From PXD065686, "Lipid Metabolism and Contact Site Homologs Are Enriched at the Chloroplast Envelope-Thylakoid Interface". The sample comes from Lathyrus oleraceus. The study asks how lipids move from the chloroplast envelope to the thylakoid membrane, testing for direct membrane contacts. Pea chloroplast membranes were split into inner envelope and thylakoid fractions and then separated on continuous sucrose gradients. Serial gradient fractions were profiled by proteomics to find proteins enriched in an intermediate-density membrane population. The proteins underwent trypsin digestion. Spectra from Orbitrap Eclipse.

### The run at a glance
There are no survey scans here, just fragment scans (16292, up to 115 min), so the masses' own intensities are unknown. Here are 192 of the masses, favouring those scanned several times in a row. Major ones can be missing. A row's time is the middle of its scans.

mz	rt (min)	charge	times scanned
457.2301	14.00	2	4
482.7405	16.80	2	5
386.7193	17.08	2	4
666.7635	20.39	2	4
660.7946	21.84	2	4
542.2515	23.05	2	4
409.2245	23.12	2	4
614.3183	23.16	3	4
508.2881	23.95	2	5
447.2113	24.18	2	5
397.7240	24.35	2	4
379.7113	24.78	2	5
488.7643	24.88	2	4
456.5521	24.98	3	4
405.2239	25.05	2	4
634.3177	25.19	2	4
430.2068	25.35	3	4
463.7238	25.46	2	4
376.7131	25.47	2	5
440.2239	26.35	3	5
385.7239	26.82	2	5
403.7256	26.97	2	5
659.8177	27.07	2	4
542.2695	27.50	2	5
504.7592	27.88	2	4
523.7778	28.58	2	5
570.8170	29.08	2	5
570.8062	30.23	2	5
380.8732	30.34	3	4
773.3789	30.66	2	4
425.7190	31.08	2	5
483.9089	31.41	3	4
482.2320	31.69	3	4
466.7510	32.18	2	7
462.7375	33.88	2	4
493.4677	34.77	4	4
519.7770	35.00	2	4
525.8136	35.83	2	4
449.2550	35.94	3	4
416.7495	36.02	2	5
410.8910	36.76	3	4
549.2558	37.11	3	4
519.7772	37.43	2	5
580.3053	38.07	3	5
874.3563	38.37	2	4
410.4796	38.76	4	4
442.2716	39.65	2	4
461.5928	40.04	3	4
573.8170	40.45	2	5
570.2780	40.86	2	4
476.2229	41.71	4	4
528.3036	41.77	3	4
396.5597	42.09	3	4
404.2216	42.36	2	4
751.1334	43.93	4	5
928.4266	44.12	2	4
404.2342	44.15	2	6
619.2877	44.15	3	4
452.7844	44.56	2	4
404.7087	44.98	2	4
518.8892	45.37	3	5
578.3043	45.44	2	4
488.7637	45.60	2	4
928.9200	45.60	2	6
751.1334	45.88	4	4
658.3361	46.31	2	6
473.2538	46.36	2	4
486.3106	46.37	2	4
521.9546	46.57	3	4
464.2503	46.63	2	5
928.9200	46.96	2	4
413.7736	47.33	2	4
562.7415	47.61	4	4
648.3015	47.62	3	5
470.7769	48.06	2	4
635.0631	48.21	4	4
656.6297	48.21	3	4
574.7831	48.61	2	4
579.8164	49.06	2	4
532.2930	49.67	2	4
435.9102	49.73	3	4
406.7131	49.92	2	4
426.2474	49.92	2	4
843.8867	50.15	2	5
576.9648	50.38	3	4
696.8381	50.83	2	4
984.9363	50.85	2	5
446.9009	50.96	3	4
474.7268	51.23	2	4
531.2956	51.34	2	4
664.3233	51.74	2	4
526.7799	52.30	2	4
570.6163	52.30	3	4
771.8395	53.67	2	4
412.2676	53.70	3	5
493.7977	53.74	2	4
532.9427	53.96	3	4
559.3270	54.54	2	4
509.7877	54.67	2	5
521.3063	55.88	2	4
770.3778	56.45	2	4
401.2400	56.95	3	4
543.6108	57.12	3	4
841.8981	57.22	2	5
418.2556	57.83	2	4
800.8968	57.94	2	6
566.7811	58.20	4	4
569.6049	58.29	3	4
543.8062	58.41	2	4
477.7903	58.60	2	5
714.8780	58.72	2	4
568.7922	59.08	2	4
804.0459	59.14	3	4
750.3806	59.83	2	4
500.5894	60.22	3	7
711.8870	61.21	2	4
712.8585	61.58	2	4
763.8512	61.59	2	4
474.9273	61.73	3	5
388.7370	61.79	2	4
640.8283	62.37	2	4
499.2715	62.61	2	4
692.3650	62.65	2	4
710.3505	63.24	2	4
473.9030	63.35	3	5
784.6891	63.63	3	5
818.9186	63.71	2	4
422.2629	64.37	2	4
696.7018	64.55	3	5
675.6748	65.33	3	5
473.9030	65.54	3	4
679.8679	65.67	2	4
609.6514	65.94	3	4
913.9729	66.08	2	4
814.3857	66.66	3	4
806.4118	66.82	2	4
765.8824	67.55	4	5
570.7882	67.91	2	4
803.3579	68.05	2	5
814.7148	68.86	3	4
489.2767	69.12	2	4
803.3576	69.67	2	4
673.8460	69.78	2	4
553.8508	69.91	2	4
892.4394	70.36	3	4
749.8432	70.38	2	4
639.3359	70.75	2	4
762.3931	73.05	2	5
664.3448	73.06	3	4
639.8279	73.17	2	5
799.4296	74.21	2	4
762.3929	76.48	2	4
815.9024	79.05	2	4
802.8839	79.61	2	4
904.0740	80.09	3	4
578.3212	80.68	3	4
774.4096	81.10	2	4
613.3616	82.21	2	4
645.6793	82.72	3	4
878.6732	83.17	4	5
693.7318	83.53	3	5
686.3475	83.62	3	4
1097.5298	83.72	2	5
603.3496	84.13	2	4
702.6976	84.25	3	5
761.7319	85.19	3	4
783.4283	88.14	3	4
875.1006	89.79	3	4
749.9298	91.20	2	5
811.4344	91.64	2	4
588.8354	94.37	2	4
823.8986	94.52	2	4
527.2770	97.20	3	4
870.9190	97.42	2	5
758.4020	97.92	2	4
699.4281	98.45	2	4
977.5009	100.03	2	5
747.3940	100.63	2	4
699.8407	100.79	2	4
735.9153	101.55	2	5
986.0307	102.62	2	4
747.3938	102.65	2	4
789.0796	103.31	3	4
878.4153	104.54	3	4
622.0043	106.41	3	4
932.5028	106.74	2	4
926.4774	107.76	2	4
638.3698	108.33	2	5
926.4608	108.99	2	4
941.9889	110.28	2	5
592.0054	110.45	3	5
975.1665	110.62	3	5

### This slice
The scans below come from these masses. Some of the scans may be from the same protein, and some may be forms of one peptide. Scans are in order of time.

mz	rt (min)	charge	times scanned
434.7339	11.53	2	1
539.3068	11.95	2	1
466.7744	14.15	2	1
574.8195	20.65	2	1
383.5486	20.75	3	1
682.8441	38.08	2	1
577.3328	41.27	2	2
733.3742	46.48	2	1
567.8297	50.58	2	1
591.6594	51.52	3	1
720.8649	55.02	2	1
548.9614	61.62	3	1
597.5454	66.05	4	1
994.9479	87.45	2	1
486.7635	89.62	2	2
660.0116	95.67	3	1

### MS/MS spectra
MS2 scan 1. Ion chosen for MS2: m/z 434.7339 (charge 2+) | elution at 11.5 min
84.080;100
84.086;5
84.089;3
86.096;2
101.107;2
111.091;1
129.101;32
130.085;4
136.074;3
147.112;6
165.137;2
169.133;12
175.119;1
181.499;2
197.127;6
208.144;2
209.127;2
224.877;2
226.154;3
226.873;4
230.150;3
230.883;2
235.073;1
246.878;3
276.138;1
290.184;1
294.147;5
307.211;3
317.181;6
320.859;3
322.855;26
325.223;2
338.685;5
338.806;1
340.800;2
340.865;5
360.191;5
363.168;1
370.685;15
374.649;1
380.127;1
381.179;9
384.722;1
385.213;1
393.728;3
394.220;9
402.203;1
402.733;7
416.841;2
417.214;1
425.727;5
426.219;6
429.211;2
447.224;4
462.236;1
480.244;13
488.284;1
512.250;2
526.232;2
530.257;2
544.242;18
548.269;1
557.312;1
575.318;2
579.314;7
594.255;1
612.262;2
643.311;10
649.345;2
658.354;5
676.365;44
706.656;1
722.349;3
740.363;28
ID: KPVYSM[+15.9949]K, 99%
Protein: NAD(P)H-quinone oxidoreductase subunit O, chloroplastic (KIW84_052006, A0A9D4WNY5)
Peak annotations:
  84.080 imm. K-NH3
  101.107 a1
  129.101 y1-H2O
  130.085 y1-NH3
  136.074 imm. Y
  147.112 y1
  208.144 b2-H2O
  209.127 b2-NH3
  226.154 b2
  230.150 y2-CH4SO
  276.138 y2-H2O
  294.147 y2
  307.211 b3-H2O
  317.181 y3-CH4SO
  325.223 b3
  338.685 y6-CH4SO++
  360.191 int PVY
  363.168 y3-H2O
  370.685 y6++
  381.179 y3
  402.733 precursor-CH4SO++
  425.727 precursor-H2O++
  426.219 precursor-NH3++
  447.224 int PVYS
  480.244 y4-CH4SO
  488.284 b4
  526.232 y4-H2O
  544.242 y4
  557.312 b5-H2O
  575.318 b5
  579.314 y5-CH4SO
  594.255 int PVYSM[+15.9949]
  643.311 y5
  658.354 b6-CH4SO
  676.365 y6-CH4SO
  722.349 b6
  740.363 y6

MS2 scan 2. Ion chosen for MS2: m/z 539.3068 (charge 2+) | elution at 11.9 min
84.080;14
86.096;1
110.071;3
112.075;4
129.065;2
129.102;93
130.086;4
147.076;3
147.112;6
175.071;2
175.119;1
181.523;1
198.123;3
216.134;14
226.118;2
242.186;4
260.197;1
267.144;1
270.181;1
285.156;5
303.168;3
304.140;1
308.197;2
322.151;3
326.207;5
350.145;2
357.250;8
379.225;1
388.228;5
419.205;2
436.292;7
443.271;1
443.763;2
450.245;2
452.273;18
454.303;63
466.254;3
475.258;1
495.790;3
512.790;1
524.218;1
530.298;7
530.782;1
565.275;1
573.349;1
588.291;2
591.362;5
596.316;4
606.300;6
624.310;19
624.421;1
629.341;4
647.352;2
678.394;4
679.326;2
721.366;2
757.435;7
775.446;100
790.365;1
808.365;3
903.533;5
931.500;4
ID: SSKPSHPPLK, 99%
Protein: Biotin carboxyl carrier protein of acetyl-CoA carboxylase (KIW84_033407, A0A9D5AZX0)
Peak annotations:
  84.080 imm. K-NH3
  86.096 imm. L/I
  110.071 imm. H
  129.102 y1-H2O
  130.086 y1-NH3
  147.076 a2
  147.112 y1
  175.071 b2
  198.123 int SK-H2O
  216.134 int SK
  242.186 y2-H2O
  260.197 y2
  285.156 b3-H2O
  303.168 b3
  304.140 int PSH-H2O
  308.197 int PPL
  322.151 int PSH
  357.250 y3
  379.225 y7-H2O++
  388.228 y7++
  419.205 int PSHP
  436.292 y4-H2O
  443.271 y8-H2O++
  443.763 y8-NH3++
  450.245 int KPSH
  452.273 y8++
  454.303 y4
  466.254 b9++
  495.790 y9++
  530.298 precursor-H2O++
  591.362 y5
  596.316 a6
  606.300 b6-H2O
  624.310 b6
  629.341 int PSHPPL
  678.394 y6
  721.366 b7
  757.435 y7-H2O
  775.446 y7
  931.500 b9

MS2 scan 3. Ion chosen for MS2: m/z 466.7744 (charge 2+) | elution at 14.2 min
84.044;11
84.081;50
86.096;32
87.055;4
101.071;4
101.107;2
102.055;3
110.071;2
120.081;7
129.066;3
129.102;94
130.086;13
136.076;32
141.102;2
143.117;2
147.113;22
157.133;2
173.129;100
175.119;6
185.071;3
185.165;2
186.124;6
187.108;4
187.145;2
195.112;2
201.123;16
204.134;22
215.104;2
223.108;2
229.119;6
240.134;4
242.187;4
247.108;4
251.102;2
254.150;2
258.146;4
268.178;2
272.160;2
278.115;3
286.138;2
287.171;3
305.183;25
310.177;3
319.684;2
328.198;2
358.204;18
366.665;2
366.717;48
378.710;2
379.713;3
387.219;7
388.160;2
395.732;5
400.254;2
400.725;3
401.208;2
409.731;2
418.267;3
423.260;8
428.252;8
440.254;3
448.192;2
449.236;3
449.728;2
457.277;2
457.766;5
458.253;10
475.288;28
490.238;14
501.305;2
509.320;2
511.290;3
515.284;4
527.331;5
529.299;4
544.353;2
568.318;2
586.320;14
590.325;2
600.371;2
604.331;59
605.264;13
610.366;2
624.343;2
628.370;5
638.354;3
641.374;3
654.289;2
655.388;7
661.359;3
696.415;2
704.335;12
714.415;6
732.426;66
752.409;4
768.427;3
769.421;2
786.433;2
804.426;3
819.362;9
ID: SLKEGITGK, 99%
Protein: UOS1 (Q8S4X1)
Peak annotations:
  84.044 imm. E-H2O
  84.081 imm. K-NH3
  86.096 imm. L/I
  101.107 imm. K
  102.055 imm. E
  129.102 y1-H2O
  130.086 y1-NH3
  147.113 y1
  173.129 a2
  186.124 y2-H2O
  187.108 y2-NH3
  201.123 b2
  204.134 y2
  242.187 int LK
  254.150 int GIT-H2O
  258.146 b5++
  272.160 int GIT
  287.171 y3-H2O
  305.183 y3
  358.204 y7-NH3++
  366.717 y7++
  400.254 y4-H2O
  418.267 y4
  423.260 y8++
  428.252 int LKEG
  440.254 b4-H2O
  457.277 y5-H2O
  457.766 precursor-H2O++
  475.288 y5
  515.284 b5
  586.320 y6-H2O
  600.371 a6
  604.331 y6
  628.370 b6
  714.415 y7-H2O
  732.426 y7
  768.427 b8-H2O
  786.433 b8

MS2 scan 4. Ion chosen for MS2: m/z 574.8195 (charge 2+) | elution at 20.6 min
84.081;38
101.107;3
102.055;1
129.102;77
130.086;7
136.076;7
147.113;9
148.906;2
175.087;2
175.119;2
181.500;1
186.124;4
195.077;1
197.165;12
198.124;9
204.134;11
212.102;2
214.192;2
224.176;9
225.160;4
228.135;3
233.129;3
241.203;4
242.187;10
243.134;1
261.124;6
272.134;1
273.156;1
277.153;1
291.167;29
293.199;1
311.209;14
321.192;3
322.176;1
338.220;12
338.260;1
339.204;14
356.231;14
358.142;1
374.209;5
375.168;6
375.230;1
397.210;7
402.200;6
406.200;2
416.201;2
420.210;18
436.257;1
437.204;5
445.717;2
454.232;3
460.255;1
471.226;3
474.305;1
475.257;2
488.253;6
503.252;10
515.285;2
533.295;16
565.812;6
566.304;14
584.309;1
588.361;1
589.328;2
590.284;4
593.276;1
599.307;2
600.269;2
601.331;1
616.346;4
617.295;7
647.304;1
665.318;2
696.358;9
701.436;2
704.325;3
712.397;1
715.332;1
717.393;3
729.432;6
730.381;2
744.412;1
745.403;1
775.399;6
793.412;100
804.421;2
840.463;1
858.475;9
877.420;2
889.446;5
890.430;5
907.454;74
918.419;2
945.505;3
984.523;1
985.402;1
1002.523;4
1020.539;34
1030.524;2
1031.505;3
ID: KLNPYLESGK, 99%
Protein: Enoyl reductase (ER) domain-containing protein (KIW84_043701, A0A9D4XEI3)
Peak annotations:
  84.081 imm. K-NH3
  101.107 a1
  102.055 imm. E
  129.102 y1-H2O
  130.086 y1-NH3
  136.076 imm. Y
  147.113 y1
  186.124 y2-H2O
  204.134 y2
  212.102 int NP
  214.192 a2
  224.176 b2-H2O
  225.160 b2-NH3
  228.135 int LN
  233.129 int PY-CO
  242.187 b2
  243.134 int LE
  261.124 int PY
  273.156 y3-H2O
  277.153 int YL
  291.167 y3
  338.220 b3-H2O
  339.204 b3-NH3
  356.231 b3
  374.209 int PYL
  375.168 int NPY
  397.210 y7++
  402.200 y4-H2O
  406.200 int YLE
  420.210 y4
  436.257 b4-NH3
  445.717 y8-NH3++
  454.232 y8++
  488.253 int LNPY
  503.252 int PYLE
  515.285 y5-H2O
  533.295 y5
  565.812 precursor-H2O++
  566.304 precursor-NH3++
  590.284 int PYLES
  616.346 b5
  647.304 int PYLESG
  696.358 y6
  701.436 a6
  729.432 b6
  775.399 y7-H2O
  793.412 y7
  840.463 b7-H2O
  858.475 b7
  889.446 y8-H2O
  890.430 y8-NH3
  907.454 y8
  945.505 b8
  984.523 b9-H2O
  1002.523 b9
  1020.539 y9

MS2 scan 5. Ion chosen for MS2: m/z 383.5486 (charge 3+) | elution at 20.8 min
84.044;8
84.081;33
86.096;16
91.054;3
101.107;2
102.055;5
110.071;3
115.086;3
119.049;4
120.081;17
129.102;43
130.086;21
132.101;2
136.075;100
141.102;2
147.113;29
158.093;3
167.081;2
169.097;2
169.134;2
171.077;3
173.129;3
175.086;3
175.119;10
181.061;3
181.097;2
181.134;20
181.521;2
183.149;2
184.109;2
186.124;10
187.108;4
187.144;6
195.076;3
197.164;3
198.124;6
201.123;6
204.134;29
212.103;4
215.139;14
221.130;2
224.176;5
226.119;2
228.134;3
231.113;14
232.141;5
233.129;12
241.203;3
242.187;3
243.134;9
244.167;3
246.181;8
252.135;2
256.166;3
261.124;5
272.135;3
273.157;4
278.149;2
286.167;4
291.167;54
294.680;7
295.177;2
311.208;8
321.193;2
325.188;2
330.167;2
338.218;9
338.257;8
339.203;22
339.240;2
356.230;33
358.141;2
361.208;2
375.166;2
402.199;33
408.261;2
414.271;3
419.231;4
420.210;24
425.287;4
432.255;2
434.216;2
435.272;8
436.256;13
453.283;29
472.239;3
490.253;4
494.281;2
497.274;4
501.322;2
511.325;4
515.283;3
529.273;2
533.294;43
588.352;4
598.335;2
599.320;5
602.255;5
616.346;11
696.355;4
Same neutral mass as scan 4, at another charge and at about the same time. Shared peaks include that scan's b3, b5, y1, y2, y3, y4, y5 and y6.
ID: KLNPYLESGK, 99%
Protein: Enoyl reductase (ER) domain-containing protein (KIW84_043701, A0A9D4XEI3)
Peak annotations:
  84.044 imm. E-H2O
  84.081 imm. K-NH3
  86.096 imm. L/I
  101.107 a1
  102.055 imm. E
  129.102 y1-H2O
  130.086 y1-NH3
  136.075 imm. Y
  147.113 y1
  184.109 int NP-CO
  186.124 y2-H2O
  187.108 y2-NH3
  204.134 y2
  212.103 int NP
  215.139 int LE-CO
  224.176 b2-H2O
  228.134 int LN
  233.129 int PY-CO
  242.187 b2
  243.134 int LE
  261.124 int PY
  273.157 y3-H2O
  291.167 y3
  325.188 int LNP
  330.167 int LES
  338.218 b3-H2O
  339.203 b3-NH3
  356.230 b3
  375.166 int NPY
  402.199 y4-H2O
  420.210 y4
  425.287 a4
  435.272 b4-H2O
  436.256 b4-NH3
  453.283 b4
  515.283 y5-H2O
  533.294 y5
  588.352 a5
  598.335 b5-H2O
  599.320 b5-NH3
  616.346 b5
  696.355 y6

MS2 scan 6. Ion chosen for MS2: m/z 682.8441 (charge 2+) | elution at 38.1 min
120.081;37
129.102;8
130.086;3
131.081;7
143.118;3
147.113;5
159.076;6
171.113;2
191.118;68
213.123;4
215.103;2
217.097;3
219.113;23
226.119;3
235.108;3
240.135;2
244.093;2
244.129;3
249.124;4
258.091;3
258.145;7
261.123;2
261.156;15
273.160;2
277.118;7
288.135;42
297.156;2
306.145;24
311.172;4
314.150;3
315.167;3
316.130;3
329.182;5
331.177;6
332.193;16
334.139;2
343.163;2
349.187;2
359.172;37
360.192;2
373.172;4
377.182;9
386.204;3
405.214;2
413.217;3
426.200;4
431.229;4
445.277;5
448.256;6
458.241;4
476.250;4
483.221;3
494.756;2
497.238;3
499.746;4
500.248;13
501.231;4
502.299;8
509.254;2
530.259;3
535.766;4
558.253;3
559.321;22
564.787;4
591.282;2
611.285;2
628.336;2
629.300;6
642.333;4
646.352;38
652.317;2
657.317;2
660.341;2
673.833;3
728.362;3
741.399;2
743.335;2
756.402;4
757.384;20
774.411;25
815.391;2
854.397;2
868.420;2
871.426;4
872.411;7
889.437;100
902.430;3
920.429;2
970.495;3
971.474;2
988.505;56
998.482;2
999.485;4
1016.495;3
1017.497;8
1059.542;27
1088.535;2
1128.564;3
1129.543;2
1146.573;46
ID: AFSAVDQSGGLANK, 99%
Protein: Rhodanese domain-containing protein (KIW84_052980, A0A9D4WRC5)
Peak annotations:
  120.081 imm. F
  129.102 y1-H2O
  130.086 y1-NH3
  131.081 int SA-CO
  143.118 int AV-CO
  147.113 y1
  159.076 int SA
  171.113 int AV
  191.118 a2
  215.103 int VD
  217.097 int FS-H2O
  219.113 b2
  235.108 int FS
  240.135 int SAV-H2O
  244.093 int DQ
  244.129 y2-NH3
  258.145 int SAV
  261.156 y2
  288.135 b3-H2O
  306.145 b3
  315.167 y3-NH3
  332.193 y3
  343.163 int VDQ
  349.187 a4
  359.172 b4-H2O
  373.172 int SAVD
  377.182 b4
  405.214 int FSAV
  445.277 y4
  448.256 a5
  458.241 b5-H2O
  476.250 b5
  494.756 y10++
  502.299 y5
  559.321 y6
  564.787 y12-H2O++
  591.282 b6
  628.336 y7-H2O
  646.352 y7
  673.833 precursor-H2O++
  756.402 y8-H2O
  757.384 y8-NH3
  774.411 y8
  871.426 y9-H2O
  872.411 y9-NH3
  889.437 y9
  970.495 y10-H2O
  971.474 y10-NH3
  988.505 y10
  1059.542 y11
  1128.564 y12-H2O
  1129.543 y12-NH3
  1146.573 y12

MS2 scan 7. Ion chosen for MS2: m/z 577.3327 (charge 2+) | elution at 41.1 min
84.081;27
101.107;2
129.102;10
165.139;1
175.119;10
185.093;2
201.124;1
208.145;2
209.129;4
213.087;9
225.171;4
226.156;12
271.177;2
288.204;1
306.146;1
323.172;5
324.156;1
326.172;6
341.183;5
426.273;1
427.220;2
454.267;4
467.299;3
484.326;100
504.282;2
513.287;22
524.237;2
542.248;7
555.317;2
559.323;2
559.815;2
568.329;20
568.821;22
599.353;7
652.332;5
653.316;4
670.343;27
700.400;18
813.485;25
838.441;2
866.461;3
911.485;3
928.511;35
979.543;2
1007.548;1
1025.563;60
ID: KPDLTDPVLR, 99%
Protein: Cytochrome b6-f complex subunit 4 (petD, P06527)
Peak annotations:
  84.081 imm. K-NH3
  101.107 a1
  175.119 y1
  185.093 int PD-CO
  208.145 b2-H2O
  209.129 b2-NH3
  213.087 int PD
  226.156 b2
  271.177 y2-NH3
  288.204 y2
  323.172 b3-H2O
  324.156 b3-NH3
  326.172 int PDL
  341.183 b3
  426.273 a4
  427.220 int PDLT
  454.267 b4
  467.299 y4-NH3
  484.326 y4
  504.282 y9-H2O++
  513.287 y9++
  542.248 int PDLTD
  555.317 b5
  568.329 precursor-H2O++
  568.821 precursor-NH3++
  599.353 y5
  652.332 b6-H2O
  653.316 b6-NH3
  670.343 b6
  700.400 y6
  813.485 y7
  866.461 b8
  911.485 y8-NH3
  928.511 y8
  979.543 b9
  1007.548 y9-H2O
  1025.563 y9

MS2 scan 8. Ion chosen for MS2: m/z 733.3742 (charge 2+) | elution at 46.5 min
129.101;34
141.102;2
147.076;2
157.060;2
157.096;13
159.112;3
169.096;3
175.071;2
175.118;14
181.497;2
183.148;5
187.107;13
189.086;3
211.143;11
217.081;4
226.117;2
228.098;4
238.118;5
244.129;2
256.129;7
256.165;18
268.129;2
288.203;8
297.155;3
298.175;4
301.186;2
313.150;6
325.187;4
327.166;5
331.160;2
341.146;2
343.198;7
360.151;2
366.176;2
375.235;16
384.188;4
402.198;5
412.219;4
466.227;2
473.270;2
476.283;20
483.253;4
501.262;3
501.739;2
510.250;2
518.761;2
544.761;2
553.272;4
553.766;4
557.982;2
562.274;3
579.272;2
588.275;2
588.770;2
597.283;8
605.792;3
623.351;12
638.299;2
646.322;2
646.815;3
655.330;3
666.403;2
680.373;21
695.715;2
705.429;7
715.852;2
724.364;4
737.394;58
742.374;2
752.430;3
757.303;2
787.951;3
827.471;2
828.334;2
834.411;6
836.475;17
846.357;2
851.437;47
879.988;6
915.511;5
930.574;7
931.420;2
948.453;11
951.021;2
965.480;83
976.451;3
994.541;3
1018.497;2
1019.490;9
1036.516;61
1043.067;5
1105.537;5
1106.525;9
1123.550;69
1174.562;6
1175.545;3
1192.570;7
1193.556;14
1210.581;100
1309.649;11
ID: GVVSSANNGGFTSIR, 99%
Protein: UOS1 (Q8S4X1)
Peak annotations:
  129.101 a2
  147.076 int SS-CO
  157.060 int SS-H2O
  157.096 b2
  159.112 int VS-CO
  169.096 int VS-H2O
  175.071 int SS
  175.118 y1
  187.107 int VS
  189.086 int TS
  256.165 b3
  288.203 y2
  325.187 b4-H2O
  343.198 b4
  360.151 int SSAN
  375.235 y3
  412.219 b5-H2O
  473.270 a6
  476.283 y4
  501.262 b6
  510.250 y10-NH3++
  518.761 y10++
  553.272 y11-H2O++
  553.766 y11-NH3++
  562.274 y11++
  597.283 y12-NH3++
  605.792 y12++
  623.351 y5
  646.322 y13-H2O++
  646.815 y13-NH3++
  655.330 y13++
  680.373 y6
  724.364 precursor-H2O++
  737.394 y7
  834.411 y8-NH3
  851.437 y8
  948.453 y9-NH3
  965.480 y9
  1018.497 y10-H2O
  1019.490 y10-NH3
  1036.516 y10
  1105.537 y11-H2O
  1106.525 y11-NH3
  1123.550 y11
  1192.570 y12-H2O
  1193.556 y12-NH3
  1210.581 y12
  1309.649 y13

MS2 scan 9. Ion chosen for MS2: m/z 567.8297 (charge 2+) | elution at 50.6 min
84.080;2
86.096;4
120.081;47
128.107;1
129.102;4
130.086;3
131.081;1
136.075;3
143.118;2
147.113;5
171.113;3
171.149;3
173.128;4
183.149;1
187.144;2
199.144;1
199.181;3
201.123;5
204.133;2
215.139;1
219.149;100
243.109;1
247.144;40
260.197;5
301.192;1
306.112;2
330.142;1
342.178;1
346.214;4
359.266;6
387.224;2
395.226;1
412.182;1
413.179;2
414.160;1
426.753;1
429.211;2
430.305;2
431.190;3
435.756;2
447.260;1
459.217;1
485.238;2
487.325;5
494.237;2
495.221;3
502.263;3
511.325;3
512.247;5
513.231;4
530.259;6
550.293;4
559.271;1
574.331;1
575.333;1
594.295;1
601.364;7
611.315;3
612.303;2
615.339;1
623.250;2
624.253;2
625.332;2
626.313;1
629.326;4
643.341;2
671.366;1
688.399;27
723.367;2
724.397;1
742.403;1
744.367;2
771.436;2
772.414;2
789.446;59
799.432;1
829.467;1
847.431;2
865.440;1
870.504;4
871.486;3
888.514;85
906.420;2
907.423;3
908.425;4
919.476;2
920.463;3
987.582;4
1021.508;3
ID: FVVTSNGAVLK, 99%
Protein: Enoyl reductase (ER) domain-containing protein (KIW84_043701, A0A9D4XEI3)
Peak annotations:
  84.080 imm. K-NH3
  86.096 imm. L/I
  120.081 imm. F
  129.102 y1-H2O
  130.086 y1-NH3
  143.118 int AV-CO
  147.113 y1
  171.113 int AV
  171.149 int VV-CO
  173.128 int VT-CO
  199.144 int VV
  201.123 int VT
  219.149 a2
  243.109 int NGA
  247.144 b2
  260.197 y2
  330.142 int SNGA
  342.178 int NGAV
  346.214 b3
  359.266 y3
  387.224 int VVTS
  395.226 y8++
  430.305 y4
  435.756 y9-H2O++
  447.260 b4
  487.325 y5
  601.364 y6
  671.366 y7-NH3
  688.399 y7
  771.436 y8-H2O
  772.414 y8-NH3
  789.446 y8
  870.504 y9-H2O
  871.486 y9-NH3
  888.514 y9
  987.582 y10

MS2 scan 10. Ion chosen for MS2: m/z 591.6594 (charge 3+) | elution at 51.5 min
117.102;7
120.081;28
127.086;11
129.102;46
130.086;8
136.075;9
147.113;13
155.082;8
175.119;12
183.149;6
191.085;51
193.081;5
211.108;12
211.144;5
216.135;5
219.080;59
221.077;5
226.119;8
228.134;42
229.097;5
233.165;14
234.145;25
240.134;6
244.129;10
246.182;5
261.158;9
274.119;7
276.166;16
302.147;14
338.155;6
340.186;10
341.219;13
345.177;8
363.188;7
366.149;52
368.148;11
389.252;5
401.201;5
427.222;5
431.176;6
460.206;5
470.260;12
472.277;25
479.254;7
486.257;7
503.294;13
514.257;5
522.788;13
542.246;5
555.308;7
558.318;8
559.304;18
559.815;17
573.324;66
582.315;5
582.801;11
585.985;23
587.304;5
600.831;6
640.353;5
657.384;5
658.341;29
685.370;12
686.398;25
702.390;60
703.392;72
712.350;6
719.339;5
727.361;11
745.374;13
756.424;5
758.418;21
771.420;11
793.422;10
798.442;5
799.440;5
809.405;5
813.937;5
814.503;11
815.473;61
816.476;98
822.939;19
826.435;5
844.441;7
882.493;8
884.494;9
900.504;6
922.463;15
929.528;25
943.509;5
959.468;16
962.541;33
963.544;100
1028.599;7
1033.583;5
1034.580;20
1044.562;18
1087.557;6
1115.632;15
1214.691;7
ID: KESDVVSVDKLPLESK, 99%
Protein: Large ribosomal subunit protein cL37 (PSRP5, P11891)
Peak annotations:
  129.102 y1-H2O
  130.086 y1-NH3
  147.113 y1
  216.135 y2-H2O
  234.145 y2
  240.134 b2-H2O
  340.186 int PLE
  345.177 b3
  363.188 y3
  401.201 int SDVV
  427.222 int PLES
  431.176 int ESDV
  460.206 b4
  542.246 b5-NH3
  558.318 y10++
  573.324 y5
  585.985 precursor-NH3+++
  600.831 b11++
  640.353 b12-H2O++
  657.384 y12++
  658.341 b6
  727.361 b7-H2O
  745.374 b7
  758.418 y14++
  813.937 b15++
  814.503 y7
  822.939 y15++
  826.435 b8-H2O
  844.441 b8
  929.528 y8
  959.468 b9
  1028.599 y9
  1087.557 b10
  1115.632 y10
  1214.691 y11
Apparently also in the isolation window: M[+15.9949]AFLQANITR (2+), giving y1 175.119, b2 219.080, y2 276.166, b3 366.149, y3 389.252, y4 503.294, y6 702.390, y7 815.473, y8 962.541, y9 1033.583

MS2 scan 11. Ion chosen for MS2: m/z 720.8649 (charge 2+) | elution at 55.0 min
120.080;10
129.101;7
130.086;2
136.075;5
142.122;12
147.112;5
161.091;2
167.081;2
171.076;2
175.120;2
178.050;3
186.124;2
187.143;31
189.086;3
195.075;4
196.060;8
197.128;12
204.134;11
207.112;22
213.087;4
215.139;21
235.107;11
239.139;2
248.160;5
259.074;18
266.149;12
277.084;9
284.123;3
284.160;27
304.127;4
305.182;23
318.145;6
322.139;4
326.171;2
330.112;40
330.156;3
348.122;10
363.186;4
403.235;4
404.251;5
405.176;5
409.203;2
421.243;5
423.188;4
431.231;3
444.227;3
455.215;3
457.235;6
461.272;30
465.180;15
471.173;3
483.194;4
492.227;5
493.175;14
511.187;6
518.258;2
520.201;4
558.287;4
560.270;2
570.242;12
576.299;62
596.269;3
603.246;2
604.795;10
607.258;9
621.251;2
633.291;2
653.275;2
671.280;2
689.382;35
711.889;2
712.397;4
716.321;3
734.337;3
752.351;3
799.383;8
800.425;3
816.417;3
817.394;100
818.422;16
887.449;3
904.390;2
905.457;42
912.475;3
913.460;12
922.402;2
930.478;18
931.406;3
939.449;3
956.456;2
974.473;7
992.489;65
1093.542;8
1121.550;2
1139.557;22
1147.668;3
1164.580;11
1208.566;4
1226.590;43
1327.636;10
ID: ITSFSSEIN[+0.9840]GVTGK, 99%
Protein: Rhodanese domain-containing protein (KIW84_052980, A0A9D4WRC5)
Peak annotations:
  120.080 imm. F
  129.101 y1-H2O
  130.086 y1-NH3
  147.112 y1
  161.091 int TS-CO
  171.076 int TS-H2O
  186.124 y2-H2O
  187.143 a2
  189.086 int TS
  197.128 b2-H2O
  204.134 y2
  207.112 int SF-CO
  215.139 b2
  235.107 int SF
  284.160 b3-H2O
  304.127 int SFS-H2O
  305.182 y3
  322.139 int SFS
  404.251 y4
  423.188 int TSFS
  431.231 b4-H2O
  444.227 y9-H2O++
  461.272 y5
  518.258 b5-H2O
  558.287 y6-H2O
  576.299 y6
  604.795 y12-H2O++
  689.382 y7
  734.337 b7-H2O
  752.351 b7
  818.422 y8
  887.449 y9-H2O
  905.457 y9
  974.473 y10-H2O
  992.489 y10
  1121.550 y11-H2O
  1139.557 y11
  1226.590 y12
  1327.636 y13

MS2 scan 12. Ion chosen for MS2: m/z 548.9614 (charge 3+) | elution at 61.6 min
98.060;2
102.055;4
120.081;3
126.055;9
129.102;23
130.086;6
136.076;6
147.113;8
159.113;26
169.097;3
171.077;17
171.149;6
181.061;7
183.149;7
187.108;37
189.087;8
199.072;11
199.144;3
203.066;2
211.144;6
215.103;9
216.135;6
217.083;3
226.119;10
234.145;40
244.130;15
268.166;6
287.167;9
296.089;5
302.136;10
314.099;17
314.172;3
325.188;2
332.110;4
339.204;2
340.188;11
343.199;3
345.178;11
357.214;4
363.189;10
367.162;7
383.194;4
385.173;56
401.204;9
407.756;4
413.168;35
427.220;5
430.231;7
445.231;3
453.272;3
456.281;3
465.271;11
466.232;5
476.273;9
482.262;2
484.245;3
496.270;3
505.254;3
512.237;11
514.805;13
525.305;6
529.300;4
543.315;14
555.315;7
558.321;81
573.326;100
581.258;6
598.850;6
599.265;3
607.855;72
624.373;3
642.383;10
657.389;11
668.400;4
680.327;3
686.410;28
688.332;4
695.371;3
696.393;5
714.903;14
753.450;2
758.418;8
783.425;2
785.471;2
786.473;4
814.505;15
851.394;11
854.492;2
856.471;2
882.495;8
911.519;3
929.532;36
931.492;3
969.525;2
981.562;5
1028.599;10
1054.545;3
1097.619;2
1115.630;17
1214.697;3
Compared with scan 10, this peptide measures about 128.09 Da lighter. Shared peaks include scan 10's y7, y8, y9, y10, y10++, y11, y12++ and y14++. Shifted by that mass: scan 10's b3 to 217.083 (b2 here), b4 to 332.110 (b3 here).
ID: ESDVVSVDKLPLESK, 99%
Protein: Large ribosomal subunit protein cL37 (PSRP5, P11891)
Peak annotations:
  102.055 a1
  129.102 y1-H2O
  130.086 y1-NH3
  147.113 y1
  159.113 int VS-CO
  169.097 int VS-H2O
  171.149 int VV-CO
  183.149 int LP-CO
  187.108 int VS
  189.087 a2
  199.072 b2-H2O
  199.144 int VV
  203.066 int SD
  211.144 int LP
  215.103 int DV
  216.135 y2-H2O
  217.083 b2
  234.145 y2
  244.130 int DK
  287.167 y5++
  302.136 int SDV
  314.099 b3-H2O
  314.172 int DVV
  332.110 b3
  340.188 int PLE
  343.199 int VDK
  345.178 y3-H2O
  357.214 int DKL
  363.189 y3
  401.204 int SDVV
  407.756 y7++
  413.168 b4-H2O
  427.220 int PLES
  430.231 int SVDK
  453.272 int LPLE
  456.281 int VDKL
  465.271 y8++
  476.273 y4
  512.237 b5-H2O
  514.805 y9++
  555.315 y5-H2O
  558.321 y10++
  573.326 y5
  598.850 y11-H2O++
  599.265 b6-H2O
  607.855 y11++
  657.389 y12++
  668.400 y6-H2O
  686.410 y6
  714.903 y13++
  758.418 y14++
  814.505 y7
  911.519 y8-H2O
  929.532 y8
  1028.599 y9
  1054.545 b10-H2O
  1097.619 y10-H2O
  1115.630 y10
  1214.697 y11

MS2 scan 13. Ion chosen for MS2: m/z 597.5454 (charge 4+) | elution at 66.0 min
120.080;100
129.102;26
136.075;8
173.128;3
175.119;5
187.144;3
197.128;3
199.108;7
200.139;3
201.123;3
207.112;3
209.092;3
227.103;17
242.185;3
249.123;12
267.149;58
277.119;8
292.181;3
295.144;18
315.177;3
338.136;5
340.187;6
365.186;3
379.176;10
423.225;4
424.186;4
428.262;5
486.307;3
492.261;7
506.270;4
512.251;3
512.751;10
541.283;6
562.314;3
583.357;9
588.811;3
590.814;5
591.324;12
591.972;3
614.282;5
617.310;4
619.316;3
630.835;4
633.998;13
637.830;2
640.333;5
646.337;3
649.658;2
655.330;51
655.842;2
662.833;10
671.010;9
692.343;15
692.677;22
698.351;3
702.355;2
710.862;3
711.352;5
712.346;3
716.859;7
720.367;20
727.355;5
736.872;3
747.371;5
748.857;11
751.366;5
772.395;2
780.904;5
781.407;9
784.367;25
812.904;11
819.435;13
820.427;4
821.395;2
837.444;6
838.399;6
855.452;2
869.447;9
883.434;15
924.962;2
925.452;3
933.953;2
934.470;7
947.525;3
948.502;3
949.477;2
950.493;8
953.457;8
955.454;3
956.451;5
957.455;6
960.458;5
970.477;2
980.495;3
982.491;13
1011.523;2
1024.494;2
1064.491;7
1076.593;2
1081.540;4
ID: FFEPEIKGDSPEKVEYIGM[+15.9949]R, 99%
Protein: UOS1 (Q8S4X1)
Peak annotations:
  120.080 imm. F
  136.075 imm. Y
  175.119 y1
  199.108 int EP-CO
  209.092 int EP-H2O
  227.103 int EP
  242.185 int IK
  249.123 int FE-CO
  267.149 a2
  277.119 int FE
  295.144 b2
  315.177 y3-CH4SO
  340.187 int PEI
  379.176 y3
  424.186 b3
  428.262 y4-CH4SO
  492.261 y4
  506.270 y8++
  591.324 y5-CH4SO
  619.316 y10++
  630.835 y11-CH4SO++
  640.333 int PEIKGD
  655.330 y5
  662.833 y11++
  698.351 y18+++
  716.859 y13-CH4SO++
  720.367 y6-CH4SO
  747.371 y19+++
  748.857 y13++
  780.904 y14-CH4SO++
  784.367 y6
  812.904 y14++
  819.435 y7-CH4SO
  837.444 y15-CH4SO++
  869.447 y15++
  883.434 y7
  924.962 y16-H2O++
  925.452 y16-NH3++
  947.525 y8-CH4SO
  950.493 y17-CH4SO++
  982.491 y17++
  1011.523 y8

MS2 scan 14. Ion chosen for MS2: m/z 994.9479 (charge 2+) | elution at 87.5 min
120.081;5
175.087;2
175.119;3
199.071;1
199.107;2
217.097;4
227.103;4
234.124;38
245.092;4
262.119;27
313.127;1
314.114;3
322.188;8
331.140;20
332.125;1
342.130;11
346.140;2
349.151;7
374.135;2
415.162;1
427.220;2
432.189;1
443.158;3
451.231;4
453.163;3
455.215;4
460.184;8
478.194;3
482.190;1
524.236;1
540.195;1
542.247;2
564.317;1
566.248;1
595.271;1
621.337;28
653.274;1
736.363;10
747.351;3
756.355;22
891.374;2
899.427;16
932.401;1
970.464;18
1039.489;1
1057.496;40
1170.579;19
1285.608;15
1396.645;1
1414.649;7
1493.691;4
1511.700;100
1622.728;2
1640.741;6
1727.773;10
ID: NFSEPEDLSAYDGLEFR, 99%
Protein: UOS1 (Q8S4X1)
Peak annotations:
  120.081 imm. F
  175.119 y1
  199.107 int EP-CO
  227.103 int EP
  234.124 a2
  245.092 b2-NH3
  262.119 b2
  322.188 y2
  331.140 b3-H2O
  332.125 b3-NH3
  342.130 int PED
  349.151 b3
  451.231 y3
  455.215 int PEDL
  460.184 b4-H2O
  478.194 b4
  542.247 int PEDLS
  564.317 y4
  621.337 y5
  736.363 y6
  747.351 y13-H2O++
  756.355 y13++
  899.427 y7
  932.401 b8
  970.464 y8
  1039.489 y9-H2O
  1057.496 y9
  1170.579 y10
  1285.608 y11
  1396.645 y12-H2O
  1414.649 y12
  1493.691 y13-H2O
  1511.700 y13
  1622.728 y14-H2O
  1640.741 y14
  1727.773 y15

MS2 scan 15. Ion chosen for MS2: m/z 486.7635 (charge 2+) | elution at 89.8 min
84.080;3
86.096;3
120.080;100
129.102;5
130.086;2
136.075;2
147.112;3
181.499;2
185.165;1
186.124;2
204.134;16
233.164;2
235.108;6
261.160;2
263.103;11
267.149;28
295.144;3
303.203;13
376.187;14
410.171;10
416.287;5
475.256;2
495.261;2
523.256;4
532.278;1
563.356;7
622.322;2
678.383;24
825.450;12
ID: FFDFLVGK, 99%
Protein: UOS1 (Q8S4X1)
Peak annotations:
  84.080 imm. K-NH3
  86.096 imm. L/I
  120.080 imm. F
  129.102 y1-H2O
  130.086 y1-NH3
  147.112 y1
  186.124 y2-H2O
  204.134 y2
  233.164 int FL-CO
  235.108 int FD-CO
  261.160 int FL
  263.103 int FD
  267.149 a2
  295.144 b2
  303.203 y3
  376.187 int DFL
  410.171 b3
  416.287 y4
  475.256 int DFLV
  523.256 int FDFL
  563.356 y5
  678.383 y6
  825.450 y7

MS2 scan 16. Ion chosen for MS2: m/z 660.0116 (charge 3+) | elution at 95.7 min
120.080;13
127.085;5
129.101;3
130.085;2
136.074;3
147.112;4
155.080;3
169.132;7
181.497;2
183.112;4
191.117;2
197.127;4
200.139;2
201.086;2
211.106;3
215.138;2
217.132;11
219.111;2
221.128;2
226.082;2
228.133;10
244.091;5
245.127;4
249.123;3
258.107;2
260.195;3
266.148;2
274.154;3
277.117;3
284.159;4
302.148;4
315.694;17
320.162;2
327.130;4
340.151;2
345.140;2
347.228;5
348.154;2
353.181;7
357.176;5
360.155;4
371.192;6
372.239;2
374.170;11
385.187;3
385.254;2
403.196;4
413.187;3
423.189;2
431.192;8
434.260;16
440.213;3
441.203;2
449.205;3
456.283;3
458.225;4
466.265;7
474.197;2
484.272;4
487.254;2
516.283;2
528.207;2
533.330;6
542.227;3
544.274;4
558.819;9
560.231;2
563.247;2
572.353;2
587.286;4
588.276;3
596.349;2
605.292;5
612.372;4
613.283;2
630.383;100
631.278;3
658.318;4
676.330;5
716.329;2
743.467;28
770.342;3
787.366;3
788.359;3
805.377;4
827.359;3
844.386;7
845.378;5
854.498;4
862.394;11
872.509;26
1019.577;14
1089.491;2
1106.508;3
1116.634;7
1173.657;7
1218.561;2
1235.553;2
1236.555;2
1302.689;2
ID: LNETFAEGPFELPVSSIK, 99%
Protein: UOS1 (Q8S4X1)
Peak annotations:
  120.080 imm. F
  127.085 int GP-CO
  129.101 y1-H2O
  130.085 y1-NH3
  147.112 y1
  155.080 int GP
  169.132 int PV-CO
  191.117 int FA-CO
  197.127 int PV
  200.139 a2
  201.086 int AE
  211.106 b2-NH3
  217.132 int PF-CO
  219.111 int FA
  221.128 int TF-CO
  226.082 int NE-H2O
  228.133 b2
  244.091 int NE
  245.127 int PF
  249.123 int TF
  258.107 int AEG
  260.195 y2
  266.148 int PVS-H2O
  277.117 int FE
  284.159 int PVS
  302.148 int GPF
  315.694 y6++
  320.162 int TFA
  327.130 int NET-H2O
  340.151 b3-NH3
  345.140 int NET
  347.228 y3
  348.154 int FAE
  357.176 b3
  371.192 int PVSS
  372.239 y7++
  374.170 int PFE
  431.192 int EGPF
  434.260 y4
  440.213 b4-H2O
  441.203 b4-NH3
  449.205 int ETFA
  458.225 b4
  487.254 int PFEL
  533.330 y5
  558.819 y10++
  587.286 b5-H2O
  605.292 b5
  612.372 y6-H2O
  630.383 y6
  658.318 b6-H2O
  676.330 b6
  743.467 y7
  787.366 b7-H2O
  805.377 b7
  844.386 b8-H2O
  845.378 b8-NH3
  854.498 y8-H2O
  862.394 b8
  872.509 y8
  1019.577 y9
  1089.491 b10-NH3
  1106.508 b10
  1116.634 y10
  1173.657 y11
  1235.553 b11
  1236.555 b11 isotope
  1302.689 y12

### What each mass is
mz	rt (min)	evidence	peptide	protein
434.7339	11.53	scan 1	KPVYSM[+15.9949]K	NAD(P)H-quinone oxidoreductase subunit O, chloroplastic (A0A9D4WNY5)
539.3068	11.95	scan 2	SSKPSHPPLK	Biotin carboxyl carrier protein of acetyl-CoA carboxylase (A0A9D5AZX0)
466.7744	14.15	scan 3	SLKEGITGK	UOS1 (Q8S4X1)
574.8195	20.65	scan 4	KLNPYLESGK	Enoyl reductase (ER) domain-containing protein (A0A9D4XEI3)
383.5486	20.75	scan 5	KLNPYLESGK	Enoyl reductase (ER) domain-containing protein (A0A9D4XEI3)
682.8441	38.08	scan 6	AFSAVDQSGGLANK	Rhodanese domain-containing protein (A0A9D4WRC5)
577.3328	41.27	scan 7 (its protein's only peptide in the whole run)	KPDLTDPVLR	petD (rests on one peptide)
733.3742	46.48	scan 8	GVVSSANNGGFTSIR	UOS1 (Q8S4X1)
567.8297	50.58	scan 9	FVVTSNGAVLK	Enoyl reductase (ER) domain-containing protein (A0A9D4XEI3)
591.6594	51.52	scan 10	KESDVVSVDKLPLESK	PSRP5
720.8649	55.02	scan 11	ITSFSSEIN[+0.9840]GVTGK	Rhodanese domain-containing protein (A0A9D4WRC5)
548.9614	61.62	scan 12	ESDVVSVDKLPLESK	PSRP5
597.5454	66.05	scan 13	FFEPEIKGDSPEKVEYIGM[+15.9949]R	UOS1 (Q8S4X1)
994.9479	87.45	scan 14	NFSEPEDLSAYDGLEFR	UOS1 (Q8S4X1)
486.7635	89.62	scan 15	FFDFLVGK	UOS1 (Q8S4X1)
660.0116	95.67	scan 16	LNETFAEGPFELPVSSIK	UOS1 (Q8S4X1)

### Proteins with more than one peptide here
- Scans 3, 8, 13, 14, 15 and 16: 6 peptides of UOS1 (Q8S4X1). These scans cover residues 123-130, 242-261, 326-340, 343-359, 439-456 and 602-610 of its 620 residues.
- Scans 4, 5 and 9: 2 peptides of Enoyl reductase (ER) domain-containing protein (KIW84_043701, A0A9D4XEI3). These scans cover residues 330-350 of its 388 residues.
- Scans 6 and 11: 2 peptides of Rhodanese domain-containing protein (KIW84_052980, A0A9D4WRC5). These scans cover residues 195-208 and 210-223 of its 618 residues.
- Scans 10 and 12: 2 peptides of Large ribosomal subunit protein cL37 (PSRP5, P11891). These scans cover residues 83-98 of its 145 residues.